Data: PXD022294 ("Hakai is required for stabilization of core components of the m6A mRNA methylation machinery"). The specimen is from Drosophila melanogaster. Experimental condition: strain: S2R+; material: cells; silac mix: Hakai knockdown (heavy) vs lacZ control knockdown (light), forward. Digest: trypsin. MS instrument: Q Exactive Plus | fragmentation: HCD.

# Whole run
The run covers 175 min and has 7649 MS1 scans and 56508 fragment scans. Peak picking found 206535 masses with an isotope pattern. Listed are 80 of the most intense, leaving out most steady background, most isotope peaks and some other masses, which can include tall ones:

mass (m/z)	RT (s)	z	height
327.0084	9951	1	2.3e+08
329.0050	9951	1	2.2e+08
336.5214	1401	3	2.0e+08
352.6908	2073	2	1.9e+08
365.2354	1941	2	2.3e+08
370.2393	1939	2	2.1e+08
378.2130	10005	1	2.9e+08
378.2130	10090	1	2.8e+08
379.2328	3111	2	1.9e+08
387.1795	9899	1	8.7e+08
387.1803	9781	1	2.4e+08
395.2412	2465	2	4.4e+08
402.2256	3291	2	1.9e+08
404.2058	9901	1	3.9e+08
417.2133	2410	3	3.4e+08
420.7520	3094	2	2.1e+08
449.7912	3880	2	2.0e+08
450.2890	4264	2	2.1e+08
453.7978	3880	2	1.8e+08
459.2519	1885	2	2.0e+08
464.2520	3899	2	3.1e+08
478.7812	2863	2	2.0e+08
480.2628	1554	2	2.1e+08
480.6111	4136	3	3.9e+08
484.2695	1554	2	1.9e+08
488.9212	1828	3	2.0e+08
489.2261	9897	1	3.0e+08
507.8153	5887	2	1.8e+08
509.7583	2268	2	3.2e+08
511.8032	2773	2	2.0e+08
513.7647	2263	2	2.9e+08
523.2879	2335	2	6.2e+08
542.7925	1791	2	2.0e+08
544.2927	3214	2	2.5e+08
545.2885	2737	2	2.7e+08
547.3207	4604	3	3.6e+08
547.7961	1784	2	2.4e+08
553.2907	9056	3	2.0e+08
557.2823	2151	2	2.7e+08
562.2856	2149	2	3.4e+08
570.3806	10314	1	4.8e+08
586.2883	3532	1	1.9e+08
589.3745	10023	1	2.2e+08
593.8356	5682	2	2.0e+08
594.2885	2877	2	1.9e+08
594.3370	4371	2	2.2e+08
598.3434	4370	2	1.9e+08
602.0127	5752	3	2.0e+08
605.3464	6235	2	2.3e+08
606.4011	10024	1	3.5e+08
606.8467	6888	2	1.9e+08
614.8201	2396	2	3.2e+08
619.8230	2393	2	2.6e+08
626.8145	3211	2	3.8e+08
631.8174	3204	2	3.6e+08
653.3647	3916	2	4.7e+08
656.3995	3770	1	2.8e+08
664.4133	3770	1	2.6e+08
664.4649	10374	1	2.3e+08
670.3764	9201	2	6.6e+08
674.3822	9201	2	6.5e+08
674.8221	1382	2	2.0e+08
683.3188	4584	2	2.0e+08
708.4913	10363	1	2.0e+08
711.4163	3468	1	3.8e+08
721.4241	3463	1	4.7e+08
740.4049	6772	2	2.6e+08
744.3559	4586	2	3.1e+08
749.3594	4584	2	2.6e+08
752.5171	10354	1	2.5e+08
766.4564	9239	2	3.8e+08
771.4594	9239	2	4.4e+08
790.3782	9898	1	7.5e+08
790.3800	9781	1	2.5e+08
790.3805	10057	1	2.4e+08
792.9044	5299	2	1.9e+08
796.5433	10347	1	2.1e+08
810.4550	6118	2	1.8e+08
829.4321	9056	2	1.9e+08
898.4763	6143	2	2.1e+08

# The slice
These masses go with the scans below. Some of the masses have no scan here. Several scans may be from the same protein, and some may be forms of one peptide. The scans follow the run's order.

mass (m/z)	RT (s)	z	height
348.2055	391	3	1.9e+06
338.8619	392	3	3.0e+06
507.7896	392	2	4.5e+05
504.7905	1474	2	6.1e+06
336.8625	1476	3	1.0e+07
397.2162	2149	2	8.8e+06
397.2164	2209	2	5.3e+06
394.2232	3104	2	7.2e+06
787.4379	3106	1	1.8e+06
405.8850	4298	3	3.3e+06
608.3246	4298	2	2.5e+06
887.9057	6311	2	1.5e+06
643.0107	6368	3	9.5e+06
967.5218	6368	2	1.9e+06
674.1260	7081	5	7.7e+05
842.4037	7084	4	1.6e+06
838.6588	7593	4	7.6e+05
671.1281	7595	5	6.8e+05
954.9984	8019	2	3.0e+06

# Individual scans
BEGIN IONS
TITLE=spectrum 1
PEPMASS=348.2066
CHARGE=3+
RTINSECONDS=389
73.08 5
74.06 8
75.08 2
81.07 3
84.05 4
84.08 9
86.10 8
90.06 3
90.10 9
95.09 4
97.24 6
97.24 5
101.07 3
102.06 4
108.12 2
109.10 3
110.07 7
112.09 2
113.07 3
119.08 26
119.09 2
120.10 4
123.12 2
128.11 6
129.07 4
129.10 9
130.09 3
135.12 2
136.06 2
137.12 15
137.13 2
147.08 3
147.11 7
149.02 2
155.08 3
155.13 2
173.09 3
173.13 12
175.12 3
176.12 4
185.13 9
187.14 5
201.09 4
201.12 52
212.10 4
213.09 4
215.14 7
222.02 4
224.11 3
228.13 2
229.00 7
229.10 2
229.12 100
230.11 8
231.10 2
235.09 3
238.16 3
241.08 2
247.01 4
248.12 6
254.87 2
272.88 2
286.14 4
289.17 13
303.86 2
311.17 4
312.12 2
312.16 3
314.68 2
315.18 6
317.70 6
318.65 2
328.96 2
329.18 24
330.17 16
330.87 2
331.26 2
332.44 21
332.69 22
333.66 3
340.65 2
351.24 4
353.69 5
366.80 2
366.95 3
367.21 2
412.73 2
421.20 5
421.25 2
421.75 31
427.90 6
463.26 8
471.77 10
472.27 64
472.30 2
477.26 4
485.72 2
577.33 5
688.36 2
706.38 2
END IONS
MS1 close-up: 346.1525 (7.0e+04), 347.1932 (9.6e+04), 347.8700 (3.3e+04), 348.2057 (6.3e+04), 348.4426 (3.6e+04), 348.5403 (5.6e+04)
Best match: VTK(+8)EPER(+10)R(+10)
Certainty: firm
Competing matches: none
From: Glutathione synthetase (Gss2, Q86B44)
Peak assignments: 185.13 [y1 +R(+10)]; 351.24 [y2 +R(+10)]; 176.12 [y2^2]; 577.33 [y4 +PE]; 289.17 [y4^2]; 706.38 [y5 +E]; 353.69 [y5^2]; 421.75 [y6^2 +K(+8)]; 472.27 [y7^2 +T]; 315.18 [y7^3]; 201.12 [b2 +VT]; 463.26 [y7-H2O^2]; 173.13 [a2]; 367.21 [int TK(+8)E]; 74.06 [immonium T]; 84.05 [immonium E-H2O]; 102.06 [immonium E]

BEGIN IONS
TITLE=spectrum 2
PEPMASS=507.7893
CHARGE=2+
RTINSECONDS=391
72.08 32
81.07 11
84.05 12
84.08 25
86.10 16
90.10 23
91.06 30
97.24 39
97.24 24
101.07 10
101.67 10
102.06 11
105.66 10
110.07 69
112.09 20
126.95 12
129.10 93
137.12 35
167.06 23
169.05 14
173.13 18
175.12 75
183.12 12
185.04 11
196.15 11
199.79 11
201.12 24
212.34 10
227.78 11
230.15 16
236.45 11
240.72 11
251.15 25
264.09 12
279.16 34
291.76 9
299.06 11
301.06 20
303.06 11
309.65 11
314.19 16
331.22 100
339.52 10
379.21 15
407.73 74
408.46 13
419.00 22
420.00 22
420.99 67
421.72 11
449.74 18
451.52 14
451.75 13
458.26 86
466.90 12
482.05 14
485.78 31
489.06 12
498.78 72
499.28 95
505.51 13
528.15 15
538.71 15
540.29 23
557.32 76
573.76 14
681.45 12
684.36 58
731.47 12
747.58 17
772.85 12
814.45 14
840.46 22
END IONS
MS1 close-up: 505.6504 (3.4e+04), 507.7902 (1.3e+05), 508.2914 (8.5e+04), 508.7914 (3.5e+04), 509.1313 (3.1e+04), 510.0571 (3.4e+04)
Best match: VTKEPERR
Certainty: fair
Competing matches: none
From: Glutathione synthetase (Gss2, Q86B44), if the peptide is right
Peak assignments: 175.12 [y1 +R]; 331.22 [y2 +R]; 557.32 [y4 +PE]; 279.16 [y4^2]; 814.45 [y6 +KE]; 407.73 [y6^2]; 201.12 [b2 +VT]; 458.26 [b4 +KE]; 684.36 [b6 +PE]; 840.46 [b7 +R]; 314.19 [y2-NH3]; 540.29 [y4-NH3]; 449.74 [y7-NH3^2]; 173.13 [a2]; 498.78 [precursor-H2O^2]; 499.28 [precursor-NH3^2]; 230.15 [int TK]; 72.08 [immonium V]; 84.05 [immonium E-H2O]; 84.08 [immonium K-NH3]; 102.06 [immonium E]; 112.09 [immonium R-NH3]

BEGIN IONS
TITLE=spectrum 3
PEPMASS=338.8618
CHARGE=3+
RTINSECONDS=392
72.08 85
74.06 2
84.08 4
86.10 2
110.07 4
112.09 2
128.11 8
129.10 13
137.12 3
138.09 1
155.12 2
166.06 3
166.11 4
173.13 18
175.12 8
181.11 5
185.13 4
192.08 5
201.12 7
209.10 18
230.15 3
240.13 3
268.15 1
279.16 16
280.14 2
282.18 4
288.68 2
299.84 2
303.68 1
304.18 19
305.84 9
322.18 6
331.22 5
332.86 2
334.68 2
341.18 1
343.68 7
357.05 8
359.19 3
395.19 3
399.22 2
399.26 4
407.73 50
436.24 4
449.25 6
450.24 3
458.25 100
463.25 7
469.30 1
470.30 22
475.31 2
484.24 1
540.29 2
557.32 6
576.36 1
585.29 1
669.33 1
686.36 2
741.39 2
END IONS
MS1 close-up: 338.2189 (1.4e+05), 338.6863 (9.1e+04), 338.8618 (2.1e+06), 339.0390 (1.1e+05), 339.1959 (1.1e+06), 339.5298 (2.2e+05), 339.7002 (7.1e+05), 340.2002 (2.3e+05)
Compared with scan 1, this peptide measures about 28.03 Da lighter. Shared peaks include scan 1's b2. Shifted by that mass, divided by the ion's charge: that scan's y6^2 to 407.73, y7^3 to 305.84.
Best match: VTKEPERR
Certainty: firm
Competing matches: none
From: Glutathione synthetase (Gss2, Q86B44)
Peak assignments: 175.12 [y1 +R]; 331.22 [y2 +R]; 166.11 [y2^2]; 557.32 [y4 +PE]; 279.16 [y4^2]; 686.36 [y5 +E]; 343.68 [y5^2]; 407.73 [y6^2 +K]; 305.84 [y7^3 +T]; 201.12 [b2 +VT]; 540.29 [y4-NH3]; 669.33 [y5-NH3]; 334.68 [y5-H2O^2]; 399.22 [y6-NH3^2]; 449.25 [y7-H2O^2]; 173.13 [a2]; 332.86 [precursor-H2O^3]; 230.15 [int TK]; 341.18 [int TKE-H2O]; 359.19 [int TKE]; 484.24 [int KEPE]; 72.08 [immonium V]; 74.06 [immonium T]; 84.08 [immonium K-NH3]; 112.09 [immonium R-NH3]

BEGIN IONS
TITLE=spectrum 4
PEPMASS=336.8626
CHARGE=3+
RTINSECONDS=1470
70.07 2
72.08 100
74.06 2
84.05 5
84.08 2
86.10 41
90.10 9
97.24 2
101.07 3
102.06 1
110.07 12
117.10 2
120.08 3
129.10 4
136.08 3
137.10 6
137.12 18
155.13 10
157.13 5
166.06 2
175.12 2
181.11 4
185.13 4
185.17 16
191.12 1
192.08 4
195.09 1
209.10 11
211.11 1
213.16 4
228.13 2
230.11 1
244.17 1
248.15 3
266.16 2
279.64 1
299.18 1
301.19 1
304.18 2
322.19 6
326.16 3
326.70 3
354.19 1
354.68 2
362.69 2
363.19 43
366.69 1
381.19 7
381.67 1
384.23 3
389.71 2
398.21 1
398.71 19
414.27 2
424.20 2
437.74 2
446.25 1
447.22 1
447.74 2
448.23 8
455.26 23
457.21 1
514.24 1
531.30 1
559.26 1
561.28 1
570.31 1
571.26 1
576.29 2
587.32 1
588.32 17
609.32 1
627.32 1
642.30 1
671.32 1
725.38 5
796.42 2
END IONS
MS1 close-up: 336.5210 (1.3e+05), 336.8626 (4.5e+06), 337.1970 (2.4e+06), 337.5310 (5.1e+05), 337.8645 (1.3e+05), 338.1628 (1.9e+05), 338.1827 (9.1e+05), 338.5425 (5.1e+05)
Best match: VLAHGFTQK(+8)
Certainty: firm
Competing matches: none
From: Glutathione synthetase (Gss2, Q86B44)
Peak assignments: 155.13 [y1 +K(+8)]; 384.23 [y3 +TQ]; 531.30 [y4 +F]; 588.32 [y5 +G]; 725.38 [y6 +H]; 363.19 [y6^2]; 796.42 [y7 +A]; 398.71 [y7^2]; 455.26 [y8^2 +L]; 213.16 [b2 +VL]; 137.12 [y1-H2O]; 570.31 [y5-H2O]; 354.19 [y6-H2O^2]; 354.68 [y6-NH3^2]; 389.71 [y7-H2O^2]; 446.25 [y8-H2O^2]; 185.17 [a2]; 157.13 [int LA-CO]; 181.11 [int AH-CO]; 185.13 [int LA]; 195.09 [int HG]; 209.10 [int AH]; 230.11 [int TQ]; 322.19 [int LAH]; 72.08 [immonium V]; 74.06 [immonium T]; 84.05 [immonium Q-NH3]; 86.10 [immonium L/I]; 101.07 [immonium Q]; 110.07 [immonium H]; 120.08 [immonium F]

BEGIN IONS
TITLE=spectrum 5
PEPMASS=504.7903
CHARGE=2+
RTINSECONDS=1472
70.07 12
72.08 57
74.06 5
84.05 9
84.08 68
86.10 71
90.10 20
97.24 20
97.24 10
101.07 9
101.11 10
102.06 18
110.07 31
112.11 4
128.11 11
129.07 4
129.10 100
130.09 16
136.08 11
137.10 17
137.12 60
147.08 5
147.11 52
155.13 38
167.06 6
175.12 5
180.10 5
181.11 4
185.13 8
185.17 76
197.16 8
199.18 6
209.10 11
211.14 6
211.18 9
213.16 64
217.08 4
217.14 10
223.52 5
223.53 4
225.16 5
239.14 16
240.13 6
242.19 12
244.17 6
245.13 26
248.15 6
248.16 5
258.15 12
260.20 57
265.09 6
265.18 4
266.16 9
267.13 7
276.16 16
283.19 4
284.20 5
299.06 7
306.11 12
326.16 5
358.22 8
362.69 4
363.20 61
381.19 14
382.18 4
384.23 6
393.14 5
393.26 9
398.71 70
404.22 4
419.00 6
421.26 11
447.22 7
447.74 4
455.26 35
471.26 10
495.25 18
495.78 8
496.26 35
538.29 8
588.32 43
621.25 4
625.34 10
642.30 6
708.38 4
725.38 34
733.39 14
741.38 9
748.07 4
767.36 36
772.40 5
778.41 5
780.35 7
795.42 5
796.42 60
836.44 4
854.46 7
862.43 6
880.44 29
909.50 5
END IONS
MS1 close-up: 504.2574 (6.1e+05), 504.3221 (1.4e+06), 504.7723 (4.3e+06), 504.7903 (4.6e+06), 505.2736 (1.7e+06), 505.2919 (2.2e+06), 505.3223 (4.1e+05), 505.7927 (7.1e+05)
Same neutral mass as scan 4, in a different charge state and at about the same time. The peaks in common include that scan's y1, y3, y5, y6, y6^2, y7, y7^2 and y8^2.
Best match: VLAHGFTQK(+8)
Certainty: firm
Competing matches: none
From: Glutathione synthetase (Gss2, Q86B44)
Peak assignments: 155.13 [y1 +K(+8)]; 283.19 [y2 +Q]; 384.23 [y3 +T]; 588.32 [y5 +GF]; 725.38 [y6 +H]; 363.20 [y6^2]; 796.42 [y7 +A]; 398.71 [y7^2]; 909.50 [y8 +L]; 455.26 [y8^2]; 213.16 [b2 +VL]; 284.20 [b3 +A]; 421.26 [b4 +H]; 625.34 [b6 +GF]; 854.46 [b8 +TQ]; 137.12 [y1-H2O]; 265.18 [y2-H2O]; 778.41 [y7-H2O]; 708.38 [b7-H2O]; 836.44 [b8-H2O]; 185.17 [a2]; 393.26 [a4]; 495.78 [precursor-H2O^2]; 181.11 [int AH-CO]; 185.13 [int LA]; 209.10 [int AH]; 72.08 [immonium V]; 74.06 [immonium T]; 84.05 [immonium Q-NH3]; 86.10 [immonium L/I]; 101.07 [immonium Q]; 110.07 [immonium H]

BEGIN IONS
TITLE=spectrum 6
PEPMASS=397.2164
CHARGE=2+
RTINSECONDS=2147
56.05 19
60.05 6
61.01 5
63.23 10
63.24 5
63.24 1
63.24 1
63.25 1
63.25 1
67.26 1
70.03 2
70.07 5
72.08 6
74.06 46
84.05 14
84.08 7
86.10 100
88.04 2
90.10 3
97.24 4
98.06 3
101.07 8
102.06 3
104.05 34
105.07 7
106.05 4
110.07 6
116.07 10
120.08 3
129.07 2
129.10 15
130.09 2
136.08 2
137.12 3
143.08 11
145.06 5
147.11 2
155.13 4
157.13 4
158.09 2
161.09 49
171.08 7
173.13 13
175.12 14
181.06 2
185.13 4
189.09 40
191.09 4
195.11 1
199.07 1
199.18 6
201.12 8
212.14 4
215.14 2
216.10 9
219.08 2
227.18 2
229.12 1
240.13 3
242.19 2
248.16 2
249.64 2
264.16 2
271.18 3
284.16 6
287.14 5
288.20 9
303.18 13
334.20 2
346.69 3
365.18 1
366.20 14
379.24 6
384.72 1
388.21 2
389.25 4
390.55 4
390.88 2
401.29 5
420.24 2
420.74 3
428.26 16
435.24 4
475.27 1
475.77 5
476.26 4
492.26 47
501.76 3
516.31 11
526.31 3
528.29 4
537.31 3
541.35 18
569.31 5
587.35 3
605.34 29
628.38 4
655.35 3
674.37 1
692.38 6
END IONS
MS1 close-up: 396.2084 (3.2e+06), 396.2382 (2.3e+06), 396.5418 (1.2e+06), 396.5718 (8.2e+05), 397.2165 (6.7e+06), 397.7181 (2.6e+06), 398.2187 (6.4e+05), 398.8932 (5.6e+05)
Best match: TSLGM(ox)LR
Certainty: firm
Competing matches: none
From: Glutathione synthetase (Gss2, Q86B44)
Peak assignments: 175.12 [y1 +R]; 288.20 [y2 +L]; 435.24 [y3 +M(ox)]; 492.26 [y4 +G]; 605.34 [y5 +L]; 303.18 [y5^2]; 692.38 [y6 +S]; 346.69 [y6^2]; 189.09 [b2 +TS]; 158.09 [y1-NH3]; 271.18 [y2-NH3]; 428.26 [y4-CH4SO]; 541.35 [y5-CH4SO]; 628.38 [y6-CH4SO]; 674.37 [y6-H2O]; 171.08 [b2-H2O]; 284.16 [b3-H2O]; 74.06 [a1]; 161.09 [a2]; 388.21 [precursor-H2O^2]; 173.13 [int SL-CO]; 201.12 [int SL]; 60.05 [immonium S]; 86.10 [immonium L/I]; 104.05 [immonium M]

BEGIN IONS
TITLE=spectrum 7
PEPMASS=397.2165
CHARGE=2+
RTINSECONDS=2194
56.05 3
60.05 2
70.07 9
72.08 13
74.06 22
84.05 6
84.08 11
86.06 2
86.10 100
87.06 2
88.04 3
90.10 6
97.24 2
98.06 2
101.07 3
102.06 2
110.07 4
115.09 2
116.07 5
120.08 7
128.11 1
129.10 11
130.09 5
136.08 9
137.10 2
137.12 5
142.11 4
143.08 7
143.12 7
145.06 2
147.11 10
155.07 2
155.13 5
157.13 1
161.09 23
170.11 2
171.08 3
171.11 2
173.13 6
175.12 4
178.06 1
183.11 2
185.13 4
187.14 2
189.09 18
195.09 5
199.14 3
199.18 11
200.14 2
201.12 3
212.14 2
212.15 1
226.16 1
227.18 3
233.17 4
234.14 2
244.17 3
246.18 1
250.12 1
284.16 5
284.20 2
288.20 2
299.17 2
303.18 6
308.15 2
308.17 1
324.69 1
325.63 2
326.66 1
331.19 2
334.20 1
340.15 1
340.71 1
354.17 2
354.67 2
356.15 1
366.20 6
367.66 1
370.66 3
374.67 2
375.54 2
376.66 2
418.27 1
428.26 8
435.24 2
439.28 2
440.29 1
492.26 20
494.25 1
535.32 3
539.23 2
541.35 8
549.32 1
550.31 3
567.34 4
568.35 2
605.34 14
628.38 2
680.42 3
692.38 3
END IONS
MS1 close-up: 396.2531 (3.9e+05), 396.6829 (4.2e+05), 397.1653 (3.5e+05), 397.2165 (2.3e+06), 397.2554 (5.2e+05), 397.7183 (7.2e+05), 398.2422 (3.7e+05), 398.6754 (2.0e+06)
The same precursor as scan 6. Shared peaks include that scan's b2, y1, y2, y3, y4, y5, y5^2 and y6.
Best match: TSLGM(ox)LR
Certainty: firm
Competing matches: none
From: Glutathione synthetase (Gss2, Q86B44)
Peak assignments: 175.12 [y1 +R]; 288.20 [y2 +L]; 435.24 [y3 +M(ox)]; 492.26 [y4 +G]; 605.34 [y5 +L]; 303.18 [y5^2]; 692.38 [y6 +S]; 189.09 [b2 +TS]; 428.26 [y4-CH4SO]; 541.35 [y5-CH4SO]; 628.38 [y6-CH4SO]; 171.08 [b2-H2O]; 284.16 [b3-H2O]; 74.06 [a1]; 161.09 [a2]; 143.12 [int LG-CO]; 171.11 [int LG]; 173.13 [int SL-CO]; 183.11 [int SL-H2O]; 201.12 [int SL]; 60.05 [immonium S]; 86.10 [immonium L/I]

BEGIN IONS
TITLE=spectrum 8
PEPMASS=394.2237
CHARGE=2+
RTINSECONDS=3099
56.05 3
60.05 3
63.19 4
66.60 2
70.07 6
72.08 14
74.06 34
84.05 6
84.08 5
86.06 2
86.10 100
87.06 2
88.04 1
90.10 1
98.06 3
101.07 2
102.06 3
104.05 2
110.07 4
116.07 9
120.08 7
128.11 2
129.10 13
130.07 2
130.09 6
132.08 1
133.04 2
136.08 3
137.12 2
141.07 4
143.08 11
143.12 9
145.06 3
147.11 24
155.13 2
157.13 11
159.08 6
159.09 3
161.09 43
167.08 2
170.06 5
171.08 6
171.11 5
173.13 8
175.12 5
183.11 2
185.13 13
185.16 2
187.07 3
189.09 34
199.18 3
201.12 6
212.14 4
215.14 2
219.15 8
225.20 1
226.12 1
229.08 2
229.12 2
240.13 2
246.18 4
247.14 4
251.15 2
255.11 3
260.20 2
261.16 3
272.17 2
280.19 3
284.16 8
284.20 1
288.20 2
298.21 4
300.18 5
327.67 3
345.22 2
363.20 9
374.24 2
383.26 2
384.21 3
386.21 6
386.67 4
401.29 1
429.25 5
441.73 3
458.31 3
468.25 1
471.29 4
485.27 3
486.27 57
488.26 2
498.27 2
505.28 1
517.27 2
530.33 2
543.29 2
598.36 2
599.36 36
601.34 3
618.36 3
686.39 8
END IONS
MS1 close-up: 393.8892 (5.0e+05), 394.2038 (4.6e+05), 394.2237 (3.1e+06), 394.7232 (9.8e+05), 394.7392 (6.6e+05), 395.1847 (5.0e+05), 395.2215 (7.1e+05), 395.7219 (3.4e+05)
Relative to scan 6, the neutral mass is about 5.99 Da lighter. Shared peaks include that scan's b2. Moved by the same mass, divided by the ion's charge: scan 6's y3 to 429.25, y4 to 486.27, y5 to 599.36, y5^2 to 300.18, y6 to 686.39.
Best match: TSLGMLR(+10)
Certainty: firm
Competing matches: none
From: Glutathione synthetase (Gss2, Q86B44)
Peak assignments: 185.13 [y1 +R(+10)]; 298.21 [y2 +L]; 429.25 [y3 +M]; 486.27 [y4 +G]; 599.36 [y5 +L]; 300.18 [y5^2]; 686.39 [y6 +S]; 189.09 [b2 +TS]; 171.08 [b2-H2O]; 284.16 [b3-H2O]; 74.06 [a1]; 161.09 [a2]; 143.12 [int LG-CO]; 171.11 [int LG]; 173.13 [int SL-CO]; 183.11 [int SL-H2O]; 201.12 [int SL]; 60.05 [immonium S]; 86.10 [immonium L/I]; 104.05 [immonium M]

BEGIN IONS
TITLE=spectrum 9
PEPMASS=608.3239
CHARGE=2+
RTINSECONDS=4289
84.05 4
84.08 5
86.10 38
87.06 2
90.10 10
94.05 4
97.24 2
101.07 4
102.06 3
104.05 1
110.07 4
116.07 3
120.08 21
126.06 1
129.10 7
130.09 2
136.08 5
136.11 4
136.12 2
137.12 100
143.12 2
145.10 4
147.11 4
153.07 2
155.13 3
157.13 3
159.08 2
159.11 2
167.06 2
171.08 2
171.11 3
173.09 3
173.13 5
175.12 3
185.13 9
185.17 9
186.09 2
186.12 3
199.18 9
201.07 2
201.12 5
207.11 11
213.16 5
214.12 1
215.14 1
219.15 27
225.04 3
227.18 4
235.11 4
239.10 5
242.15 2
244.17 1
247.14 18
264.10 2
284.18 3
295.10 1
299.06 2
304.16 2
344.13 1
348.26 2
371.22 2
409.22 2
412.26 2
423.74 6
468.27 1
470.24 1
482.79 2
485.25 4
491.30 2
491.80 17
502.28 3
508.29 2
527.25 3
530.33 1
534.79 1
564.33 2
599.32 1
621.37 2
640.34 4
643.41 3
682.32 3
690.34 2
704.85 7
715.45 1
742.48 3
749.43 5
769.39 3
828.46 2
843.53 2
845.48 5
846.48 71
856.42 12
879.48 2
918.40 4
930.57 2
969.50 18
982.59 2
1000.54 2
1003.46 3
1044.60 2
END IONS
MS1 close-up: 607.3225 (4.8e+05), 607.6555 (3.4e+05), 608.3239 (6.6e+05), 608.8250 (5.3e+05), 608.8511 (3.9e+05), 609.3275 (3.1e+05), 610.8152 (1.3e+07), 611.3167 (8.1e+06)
Best match: FVLSELGHADK
Certainty: firm
Competing matches: none
From: Glutathione synthetase (Gss2, Q86B44)
Peak assignments: 147.11 [y1 +K]; 470.24 [y4 +HAD]; 640.34 [y6 +LG]; 769.39 [y7 +E]; 856.42 [y8 +S]; 969.50 [y9 +L]; 485.25 [y9^2]; 534.79 [y10^2 +V]; 247.14 [b2 +FV]; 129.10 [y1-H2O]; 130.09 [y1-NH3]; 219.15 [a2]; 84.05 [immonium E-H2O]; 84.08 [immonium K-NH3]; 86.10 [immonium L/I]; 102.06 [immonium E]; 110.07 [immonium H]; 120.08 [immonium F]

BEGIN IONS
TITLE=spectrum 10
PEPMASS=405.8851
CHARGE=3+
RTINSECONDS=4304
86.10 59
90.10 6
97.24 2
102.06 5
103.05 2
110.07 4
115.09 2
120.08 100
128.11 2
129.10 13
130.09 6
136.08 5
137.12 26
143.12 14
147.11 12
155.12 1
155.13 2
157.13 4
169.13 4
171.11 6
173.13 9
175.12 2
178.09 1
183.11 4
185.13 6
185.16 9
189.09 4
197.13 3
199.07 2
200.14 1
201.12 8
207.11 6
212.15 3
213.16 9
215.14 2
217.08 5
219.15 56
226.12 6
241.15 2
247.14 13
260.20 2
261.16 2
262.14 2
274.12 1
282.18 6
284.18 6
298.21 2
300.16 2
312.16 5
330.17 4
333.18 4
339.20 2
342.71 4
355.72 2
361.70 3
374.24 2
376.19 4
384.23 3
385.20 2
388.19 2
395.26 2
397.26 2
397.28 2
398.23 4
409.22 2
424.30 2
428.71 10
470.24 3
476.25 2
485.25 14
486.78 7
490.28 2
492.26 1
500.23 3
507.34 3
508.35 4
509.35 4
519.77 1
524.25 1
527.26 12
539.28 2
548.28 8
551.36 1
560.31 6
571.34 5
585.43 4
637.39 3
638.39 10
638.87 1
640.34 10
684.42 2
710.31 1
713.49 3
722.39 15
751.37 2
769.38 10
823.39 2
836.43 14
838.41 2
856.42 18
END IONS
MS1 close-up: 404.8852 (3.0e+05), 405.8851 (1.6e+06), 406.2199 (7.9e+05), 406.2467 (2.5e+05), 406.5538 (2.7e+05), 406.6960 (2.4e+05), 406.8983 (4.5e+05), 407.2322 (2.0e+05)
Same neutral mass as scan 9, at another charge and at about the same time. Recurring here: scan 9's b2, y1, y4, y6, y7, y8 and y9^2.
Best match: FVLSELGHADK
Certainty: firm
Competing matches: none
From: Glutathione synthetase (Gss2, Q86B44)
Peak assignments: 147.11 [y1 +K]; 262.14 [y2 +D]; 333.18 [y3 +A]; 470.24 [y4 +H]; 527.26 [y5 +G]; 640.34 [y6 +L]; 769.38 [y7 +E]; 385.20 [y7^2]; 856.42 [y8 +S]; 428.71 [y8^2]; 485.25 [y9^2 +L]; 247.14 [b2 +FV]; 129.10 [y1-H2O]; 130.09 [y1-NH3]; 751.37 [y7-H2O]; 376.19 [y7-H2O^2]; 838.41 [y8-H2O]; 476.25 [y9-H2O^2]; 219.15 [a2]; 143.12 [int LG-CO]; 171.11 [int LG]; 173.13 [int LS-CO]; 183.11 [int LS-H2O]; 185.16 [int VL-CO]; 189.09 [int SE-CO]; 199.07 [int SE-H2O]; 201.12 [int LS]; 213.16 [int VL]; 217.08 [int SE]; 300.16 [int ELG]; 312.16 [int LSE-H2O]; 330.17 [int LSE]; 86.10 [immonium L/I]; 102.06 [immonium E]; 110.07 [immonium H]; 120.08 [immonium F]

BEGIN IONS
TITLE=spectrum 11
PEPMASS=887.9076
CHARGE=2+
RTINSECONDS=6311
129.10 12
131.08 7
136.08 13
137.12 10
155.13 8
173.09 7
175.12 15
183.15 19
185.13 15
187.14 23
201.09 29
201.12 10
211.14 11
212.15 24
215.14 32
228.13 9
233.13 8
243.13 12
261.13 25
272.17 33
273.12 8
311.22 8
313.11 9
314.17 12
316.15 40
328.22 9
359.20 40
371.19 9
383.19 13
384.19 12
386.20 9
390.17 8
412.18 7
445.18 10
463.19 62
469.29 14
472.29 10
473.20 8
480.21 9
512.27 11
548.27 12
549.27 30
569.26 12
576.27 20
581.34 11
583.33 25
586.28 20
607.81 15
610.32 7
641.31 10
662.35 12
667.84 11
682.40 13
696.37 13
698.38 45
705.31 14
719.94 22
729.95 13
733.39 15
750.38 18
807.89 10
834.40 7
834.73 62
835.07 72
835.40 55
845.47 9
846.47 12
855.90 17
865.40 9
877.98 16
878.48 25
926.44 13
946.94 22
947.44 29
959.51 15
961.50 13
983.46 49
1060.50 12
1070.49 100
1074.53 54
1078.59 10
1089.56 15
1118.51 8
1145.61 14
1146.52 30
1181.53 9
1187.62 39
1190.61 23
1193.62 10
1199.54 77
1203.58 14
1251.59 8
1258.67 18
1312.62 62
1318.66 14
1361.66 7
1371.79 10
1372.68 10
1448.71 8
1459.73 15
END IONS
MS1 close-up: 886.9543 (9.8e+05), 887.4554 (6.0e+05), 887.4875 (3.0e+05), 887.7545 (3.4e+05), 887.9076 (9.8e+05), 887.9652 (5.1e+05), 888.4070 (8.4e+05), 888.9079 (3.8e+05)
Best match: SDLM(ox)LESGC(nem)PELSPR
Certainty: firm
Competing matches: none
From: Glutathione synthetase (Gss2, Q86B44)
Peak assignments: 175.12 [y1 +R]; 272.17 [y2 +P]; 359.20 [y3 +S]; 472.29 [y4 +L]; 698.38 [y6 +PE]; 926.44 [y7 +C(nem)]; 983.46 [y8 +G]; 1070.49 [y9 +S]; 1199.54 [y10 +E]; 1312.62 [y11 +L]; 316.15 [b3 +SDL]; 463.19 [b4 +M(ox)]; 576.27 [b5 +L]; 705.31 [b6 +E]; 1181.53 [y10-H2O]; 445.18 [b4-H2O]; 512.27 [b5-CH4SO]; 641.31 [b6-CH4SO]; 548.27 [a5]; 855.90 [precursor-CH4SO^2]; 390.17 [int M(ox)LE]
Likely co-fragmented peptide: LVRPDDTLIELYGNR/2 at m/z 887.48, with 581.34 [b5]; 696.37 [b6]; 1078.59 [y9]; 1193.62 [y10]

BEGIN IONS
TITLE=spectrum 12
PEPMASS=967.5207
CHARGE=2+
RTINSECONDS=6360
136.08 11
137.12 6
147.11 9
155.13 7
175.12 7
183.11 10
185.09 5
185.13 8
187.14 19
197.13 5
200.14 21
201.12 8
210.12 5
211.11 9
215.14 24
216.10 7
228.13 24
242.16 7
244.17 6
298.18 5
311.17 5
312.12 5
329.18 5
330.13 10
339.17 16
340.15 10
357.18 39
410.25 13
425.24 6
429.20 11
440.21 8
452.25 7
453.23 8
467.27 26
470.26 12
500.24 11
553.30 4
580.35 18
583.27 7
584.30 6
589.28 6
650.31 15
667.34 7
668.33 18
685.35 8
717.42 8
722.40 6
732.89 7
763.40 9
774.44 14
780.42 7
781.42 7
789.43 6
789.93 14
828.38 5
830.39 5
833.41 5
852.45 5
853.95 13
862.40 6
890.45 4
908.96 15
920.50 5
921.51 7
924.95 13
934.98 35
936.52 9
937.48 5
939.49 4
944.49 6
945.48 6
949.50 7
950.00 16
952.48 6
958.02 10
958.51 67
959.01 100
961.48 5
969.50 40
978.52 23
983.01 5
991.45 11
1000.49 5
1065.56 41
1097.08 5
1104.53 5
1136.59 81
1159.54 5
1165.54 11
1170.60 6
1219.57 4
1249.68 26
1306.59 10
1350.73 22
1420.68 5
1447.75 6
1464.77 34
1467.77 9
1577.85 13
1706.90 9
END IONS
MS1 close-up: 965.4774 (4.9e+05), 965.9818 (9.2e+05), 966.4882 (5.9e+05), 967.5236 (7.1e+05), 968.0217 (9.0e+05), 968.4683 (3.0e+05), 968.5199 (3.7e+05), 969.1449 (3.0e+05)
Best match: QVEINTIASGFGHLGPASK(+8)
Certainty: firm
Competing matches: none
From: Glutathione synthetase (Gss2, Q86B44)
Peak assignments: 155.13 [y1 +K(+8)]; 242.16 [y2 +S]; 410.25 [y4 +PA]; 467.27 [y5 +G]; 580.35 [y6 +L]; 717.42 [y7 +H]; 774.44 [y8 +G]; 921.51 [y9 +F]; 978.52 [y10 +G]; 1065.56 [y11 +S]; 1136.59 [y12 +A]; 1249.68 [y13 +I]; 1350.73 [y14 +T]; 1464.77 [y15 +N]; 732.89 [y15^2]; 1577.85 [y16 +I]; 789.43 [y16^2]; 1706.90 [y17 +E]; 853.95 [y17^2]; 228.13 [b2 +QV]; 357.18 [b3 +E]; 470.26 [b4 +I]; 584.30 [b5 +N]; 685.35 [b6 +T]; 1467.77 [b14]; 890.45 [b18^2]; 137.12 [y1-H2O]; 1447.75 [y15-NH3]; 210.12 [b2-H2O]; 211.11 [b2-NH3]; 339.17 [b3-H2O]; 340.15 [b3-NH3]; 452.25 [b4-H2O]; 453.23 [b4-NH3]; 667.34 [b6-H2O]; 668.33 [b6-NH3]; 780.42 [b7-H2O]; 781.42 [b7-NH3]; 852.45 [b8-NH3]; 200.14 [a2]; 329.18 [a3]; 958.51 [precursor-H2O^2]; 959.01 [precursor-NH3^2]; 185.13 [int IA]; 187.14 [int TI-CO]; 197.13 [int TI-H2O]; 215.14 [int TI]; 216.10 [int NT]

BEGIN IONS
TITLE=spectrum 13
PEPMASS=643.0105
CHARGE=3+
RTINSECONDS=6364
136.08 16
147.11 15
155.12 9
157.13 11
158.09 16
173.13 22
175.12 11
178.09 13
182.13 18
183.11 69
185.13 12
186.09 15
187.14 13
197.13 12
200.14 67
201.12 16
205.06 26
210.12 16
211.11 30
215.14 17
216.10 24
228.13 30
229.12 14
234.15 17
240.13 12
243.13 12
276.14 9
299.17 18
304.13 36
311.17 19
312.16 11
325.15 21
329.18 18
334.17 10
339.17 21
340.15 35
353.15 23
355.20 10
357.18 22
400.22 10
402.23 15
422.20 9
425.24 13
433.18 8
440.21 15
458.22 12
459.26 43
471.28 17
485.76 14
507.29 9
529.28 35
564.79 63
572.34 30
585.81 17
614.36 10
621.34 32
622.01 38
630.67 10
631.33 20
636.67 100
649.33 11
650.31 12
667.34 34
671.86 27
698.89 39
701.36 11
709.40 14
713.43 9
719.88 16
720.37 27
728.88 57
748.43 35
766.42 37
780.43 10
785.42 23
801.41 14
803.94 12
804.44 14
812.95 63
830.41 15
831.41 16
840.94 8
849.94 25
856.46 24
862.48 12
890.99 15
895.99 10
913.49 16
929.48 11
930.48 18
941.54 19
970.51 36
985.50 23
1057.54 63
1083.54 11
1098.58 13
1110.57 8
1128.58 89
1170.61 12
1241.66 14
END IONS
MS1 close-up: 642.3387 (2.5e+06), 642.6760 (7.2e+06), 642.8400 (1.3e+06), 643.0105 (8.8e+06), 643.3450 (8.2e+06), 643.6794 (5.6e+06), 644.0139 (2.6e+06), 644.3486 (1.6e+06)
Best match: QVEINTIASGFGHLGPASK isolated at M+1
Certainty: firm
Competing matches: none
From: Glutathione synthetase (Gss2, Q86B44)
Peak assignments: 147.11 [y1 +K]; 234.15 [y2 +S]; 402.23 [y4 +PA]; 459.26 [y5 +G]; 572.34 [y6 +L]; 709.40 [y7 +H]; 355.20 [y7^2]; 766.42 [y8 +G]; 913.49 [y9 +F]; 970.51 [y10 +G]; 485.76 [y10^2]; 1057.54 [y11 +S]; 529.28 [y11^2]; 1128.58 [y12 +A]; 564.79 [y12^2]; 1241.66 [y13 +I]; 621.34 [y13^2]; 671.86 [y14^2 +T]; 728.88 [y15^2 +N]; 785.42 [y16^2 +I]; 849.94 [y17^2 +E]; 228.13 [b2 +QV]; 357.18 [b3 +E]; 1110.57 [y12-H2O]; 719.88 [y15-H2O^2]; 720.37 [y15-NH3^2]; 840.94 [y17-H2O^2]; 210.12 [b2-H2O]; 211.11 [b2-NH3]; 339.17 [b3-H2O]; 340.15 [b3-NH3]; 667.34 [b6-H2O]; 780.43 [b7-H2O]; 200.14 [a2]; 329.18 [a3]; 636.67 [precursor-H2O^3]; 157.13 [int IA-CO]; 185.13 [int IA]; 187.14 [int TI-CO]; 197.13 [int TI-H2O]; 201.12 [int VE-CO]; 215.14 [int TI]; 216.10 [int NT]; 229.12 [int VE]; 243.13 [int EI]; 400.22 [int NTIA]; 458.22 [int EINT]

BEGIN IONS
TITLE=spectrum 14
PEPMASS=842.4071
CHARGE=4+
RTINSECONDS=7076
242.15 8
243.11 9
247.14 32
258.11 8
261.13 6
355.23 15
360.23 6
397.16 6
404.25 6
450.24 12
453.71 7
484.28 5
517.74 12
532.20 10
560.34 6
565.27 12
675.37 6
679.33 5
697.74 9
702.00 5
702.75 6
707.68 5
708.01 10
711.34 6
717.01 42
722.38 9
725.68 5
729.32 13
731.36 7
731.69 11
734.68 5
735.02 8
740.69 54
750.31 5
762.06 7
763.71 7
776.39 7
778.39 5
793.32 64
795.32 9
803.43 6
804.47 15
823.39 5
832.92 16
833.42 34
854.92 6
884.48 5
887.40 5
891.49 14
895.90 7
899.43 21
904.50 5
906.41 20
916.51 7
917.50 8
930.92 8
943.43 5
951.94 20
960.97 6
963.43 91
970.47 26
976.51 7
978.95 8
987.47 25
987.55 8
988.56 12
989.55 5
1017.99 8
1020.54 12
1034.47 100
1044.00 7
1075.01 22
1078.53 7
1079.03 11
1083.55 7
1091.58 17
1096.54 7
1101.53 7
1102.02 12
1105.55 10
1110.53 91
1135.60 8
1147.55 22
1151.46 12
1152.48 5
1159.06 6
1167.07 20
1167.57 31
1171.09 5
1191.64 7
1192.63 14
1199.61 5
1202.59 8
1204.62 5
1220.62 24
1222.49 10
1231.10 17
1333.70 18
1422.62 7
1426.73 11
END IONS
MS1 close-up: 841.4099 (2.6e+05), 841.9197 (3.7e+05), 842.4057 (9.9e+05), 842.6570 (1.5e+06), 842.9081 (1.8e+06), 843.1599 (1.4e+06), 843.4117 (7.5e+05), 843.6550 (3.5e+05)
Best match: FVLSELGHADKLHNM(ox)PDNNALAGLC(nem)DGM(ox)VK
Certainty: good
Competing matches: none
From: Glutathione synthetase (Gss2, Q86B44)
Peak assignments: 450.24 [y4]; 565.27 [y5 +D]; 793.32 [y6 +C(nem)]; 397.16 [y6^2]; 906.41 [y7 +L]; 453.71 [y7^2]; 963.43 [y8 +G]; 1034.47 [y9 +A]; 517.74 [y9^2]; 1147.55 [y10 +L]; 247.14 [b2 +FV]; 360.23 [b3 +L]; 854.92 [b15^2]; 960.97 [b17^2 +PD]; 1017.99 [b18^2 +N]; 1075.01 [b19^2 +N]; 717.01 [b19^3]; 1110.53 [b20^2 +A]; 740.69 [b20^3]; 1167.07 [b21^2 +L]; 778.39 [b21^3]; 1202.59 [b22^2 +A]; 1231.10 [b23^2 +G]; 729.32 [y6-CH4SO]; 899.43 [y8-CH4SO]; 970.47 [y9-CH4SO]; 1083.55 [y10-CH4SO]; 1101.53 [b20-H2O^2]; 1102.02 [b20-NH3^2]; 242.15 [int LAG]; 355.23 [int LAGL]; 1167.57 [b21^2 M+1]

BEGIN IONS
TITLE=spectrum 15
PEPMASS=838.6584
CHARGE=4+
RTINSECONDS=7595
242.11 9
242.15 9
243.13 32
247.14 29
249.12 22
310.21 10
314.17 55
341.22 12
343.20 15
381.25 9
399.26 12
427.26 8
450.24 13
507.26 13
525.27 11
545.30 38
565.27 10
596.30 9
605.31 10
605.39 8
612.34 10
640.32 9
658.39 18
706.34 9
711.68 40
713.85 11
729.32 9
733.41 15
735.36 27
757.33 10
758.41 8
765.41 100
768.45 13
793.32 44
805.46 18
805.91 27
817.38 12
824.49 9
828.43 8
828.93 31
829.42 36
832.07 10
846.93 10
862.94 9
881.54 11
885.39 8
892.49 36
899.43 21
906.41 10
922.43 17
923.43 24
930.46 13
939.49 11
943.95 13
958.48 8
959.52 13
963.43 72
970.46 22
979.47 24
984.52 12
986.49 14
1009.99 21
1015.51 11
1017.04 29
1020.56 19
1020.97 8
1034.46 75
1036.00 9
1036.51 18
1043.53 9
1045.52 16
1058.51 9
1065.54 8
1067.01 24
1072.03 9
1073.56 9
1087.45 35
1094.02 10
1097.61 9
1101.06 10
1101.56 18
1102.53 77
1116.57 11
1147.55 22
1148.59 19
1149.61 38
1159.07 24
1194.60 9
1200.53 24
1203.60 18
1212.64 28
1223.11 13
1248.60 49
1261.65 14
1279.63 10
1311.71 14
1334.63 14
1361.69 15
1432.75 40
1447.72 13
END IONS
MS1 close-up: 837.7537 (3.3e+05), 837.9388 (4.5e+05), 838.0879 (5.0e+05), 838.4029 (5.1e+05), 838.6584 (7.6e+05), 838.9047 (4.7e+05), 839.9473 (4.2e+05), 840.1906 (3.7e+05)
Best match: FVLSELGHADKLHNMPDNNALAGLC(nem)DGM(ox)VK isolated at M+1
Certainty: good
Competing matches: none
From: Glutathione synthetase (Gss2, Q86B44)
Peak assignments: 450.24 [y4]; 565.27 [y5 +D]; 793.32 [y6 +C(nem)]; 906.41 [y7 +L]; 963.43 [y8 +G]; 1034.46 [y9 +A]; 1147.55 [y10 +L]; 247.14 [b2 +FV]; 846.93 [b15^2]; 1009.99 [b18^2 +PDN]; 1067.01 [b19^2 +N]; 711.68 [b19^3]; 1102.53 [b20^2 +A]; 735.36 [b20^3]; 1159.07 [b21^2 +L]; 1194.60 [b22^2 +A]; 1223.11 [b23^2 +G]; 899.43 [y8-CH4SO]; 970.46 [y9-CH4SO]; 1058.51 [b19-NH3^2]; 1094.02 [b20-NH3^2]; 242.15 [int LAG]

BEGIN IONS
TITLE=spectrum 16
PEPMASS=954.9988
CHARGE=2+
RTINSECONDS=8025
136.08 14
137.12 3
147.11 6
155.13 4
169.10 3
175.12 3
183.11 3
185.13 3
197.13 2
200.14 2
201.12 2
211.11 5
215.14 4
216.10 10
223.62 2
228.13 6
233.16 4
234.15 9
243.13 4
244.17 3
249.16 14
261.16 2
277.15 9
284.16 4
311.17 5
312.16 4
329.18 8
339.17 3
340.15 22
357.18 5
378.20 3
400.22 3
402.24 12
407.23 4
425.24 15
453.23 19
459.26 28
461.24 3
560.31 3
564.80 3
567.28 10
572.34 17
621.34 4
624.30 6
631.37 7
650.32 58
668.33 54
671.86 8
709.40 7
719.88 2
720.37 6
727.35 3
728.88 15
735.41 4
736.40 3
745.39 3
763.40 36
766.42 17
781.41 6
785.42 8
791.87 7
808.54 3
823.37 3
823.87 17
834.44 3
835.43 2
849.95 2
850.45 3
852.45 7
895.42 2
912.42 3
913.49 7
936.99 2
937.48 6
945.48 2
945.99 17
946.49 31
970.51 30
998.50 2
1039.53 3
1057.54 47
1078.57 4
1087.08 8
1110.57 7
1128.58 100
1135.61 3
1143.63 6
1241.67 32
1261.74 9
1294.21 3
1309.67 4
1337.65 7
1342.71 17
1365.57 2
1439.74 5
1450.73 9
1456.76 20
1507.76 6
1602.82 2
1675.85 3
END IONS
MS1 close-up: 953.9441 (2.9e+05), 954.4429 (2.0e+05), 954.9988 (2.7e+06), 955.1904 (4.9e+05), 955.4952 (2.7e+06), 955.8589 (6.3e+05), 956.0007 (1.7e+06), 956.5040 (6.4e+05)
Best match: (pyro)-QVEINTIASGFGHLGPASK
Certainty: firm
Competing matches: none
From: Glutathione synthetase (Gss2, Q86B44)
Peak assignments: 147.11 [y1 +K]; 234.15 [y2 +S]; 402.24 [y4 +PA]; 459.26 [y5 +G]; 572.34 [y6 +L]; 709.40 [y7 +H]; 766.42 [y8 +G]; 913.49 [y9 +F]; 970.51 [y10 +G]; 1057.54 [y11 +S]; 1128.58 [y12 +A]; 564.80 [y12^2]; 1241.67 [y13 +I]; 621.34 [y13^2]; 1342.71 [y14 +T]; 671.86 [y14^2]; 1456.76 [y15 +N]; 728.88 [y15^2]; 785.42 [y16^2 +I]; 849.95 [y17^2 +E]; 211.11 [b2 +(pyro)-QV]; 340.15 [b3 +E]; 453.23 [b4 +I]; 567.28 [b5 +N]; 668.33 [b6 +T]; 781.41 [b7 +I]; 852.45 [b8 +A]; 1337.65 [b13]; 1450.73 [b14 +L]; 1507.76 [b15 +G]; 1675.85 [b17 +PA]; 1039.53 [y11-H2O]; 1110.57 [y12-H2O]; 1439.74 [y15-NH3]; 719.88 [y15-H2O^2]; 720.37 [y15-NH3^2]; 650.32 [b6-H2O]; 763.40 [b7-H2O]; 834.44 [b8-H2O]; 835.43 [b8-NH3]; 183.11 [a2]; 312.16 [a3]; 425.24 [a4]; 945.99 [precursor-H2O^2]; 946.49 [precursor-NH3^2]; 169.10 [int PA]; 185.13 [int IA]; 197.13 [int TI-H2O]; 200.14 [int IN-CO]; 215.14 [int TI]; 216.10 [int NT]; 228.13 [int IN]; 243.13 [int EI]; 311.17 [int INT-H2O]; 329.18 [int INT]; 339.17 [int EIN-H2O]; 357.18 [int EIN]; 400.22 [int NTIA]; 850.45 [y17^2 M+1]

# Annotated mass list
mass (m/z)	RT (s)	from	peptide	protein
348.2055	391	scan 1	VTK(+8)EPER(+10)R(+10)	Gss2
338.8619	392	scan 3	VTKEPERR	Gss2
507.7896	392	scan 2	VTKEPERR (uncertain)	Gss2, if the peptide is right
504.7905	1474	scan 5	VLAHGFTQK(+8)	Gss2
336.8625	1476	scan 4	VLAHGFTQK(+8)	Gss2
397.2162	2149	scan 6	TSLGM(ox)LR	Gss2
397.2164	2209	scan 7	TSLGM(ox)LR	Gss2
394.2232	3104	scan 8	TSLGMLR(+10)	Gss2
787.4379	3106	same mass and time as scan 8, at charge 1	TSLGMLR(+10)	Gss2
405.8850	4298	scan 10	FVLSELGHADK	Gss2
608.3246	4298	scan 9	FVLSELGHADK	Gss2
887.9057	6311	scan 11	SDLM(ox)LESGC(nem)PELSPR	Gss2
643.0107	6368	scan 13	QVEINTIASGFGHLGPASK isolated at M+1	Gss2
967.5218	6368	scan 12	QVEINTIASGFGHLGPASK(+8)	Gss2
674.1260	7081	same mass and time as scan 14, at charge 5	FVLSELGHADKLHNM(ox)PDNNALAGLC(nem)DGM(ox)VK	Gss2
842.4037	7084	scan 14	FVLSELGHADKLHNM(ox)PDNNALAGLC(nem)DGM(ox)VK	Gss2
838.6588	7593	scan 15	FVLSELGHADKLHNMPDNNALAGLC(nem)DGM(ox)VK isolated at M+1	Gss2
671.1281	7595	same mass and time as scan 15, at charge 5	FVLSELGHADKLHNMPDNNALAGLC(nem)DGM(ox)VK isolated at M+1	Gss2
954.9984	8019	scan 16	(pyro)-QVEINTIASGFGHLGPASK	Gss2

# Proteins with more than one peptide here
- Scans 1, 3, 4, 5, 6, 7, 8, 9, 10, 11, 12, 13, 14, 15 and 16: 7 peptides of Glutathione synthetase (Gss2, Q86B44). These scans cover residues 117-147, 198-205, 218-236 and 241-270 of its 562 residues. Scan 2 may belong here too.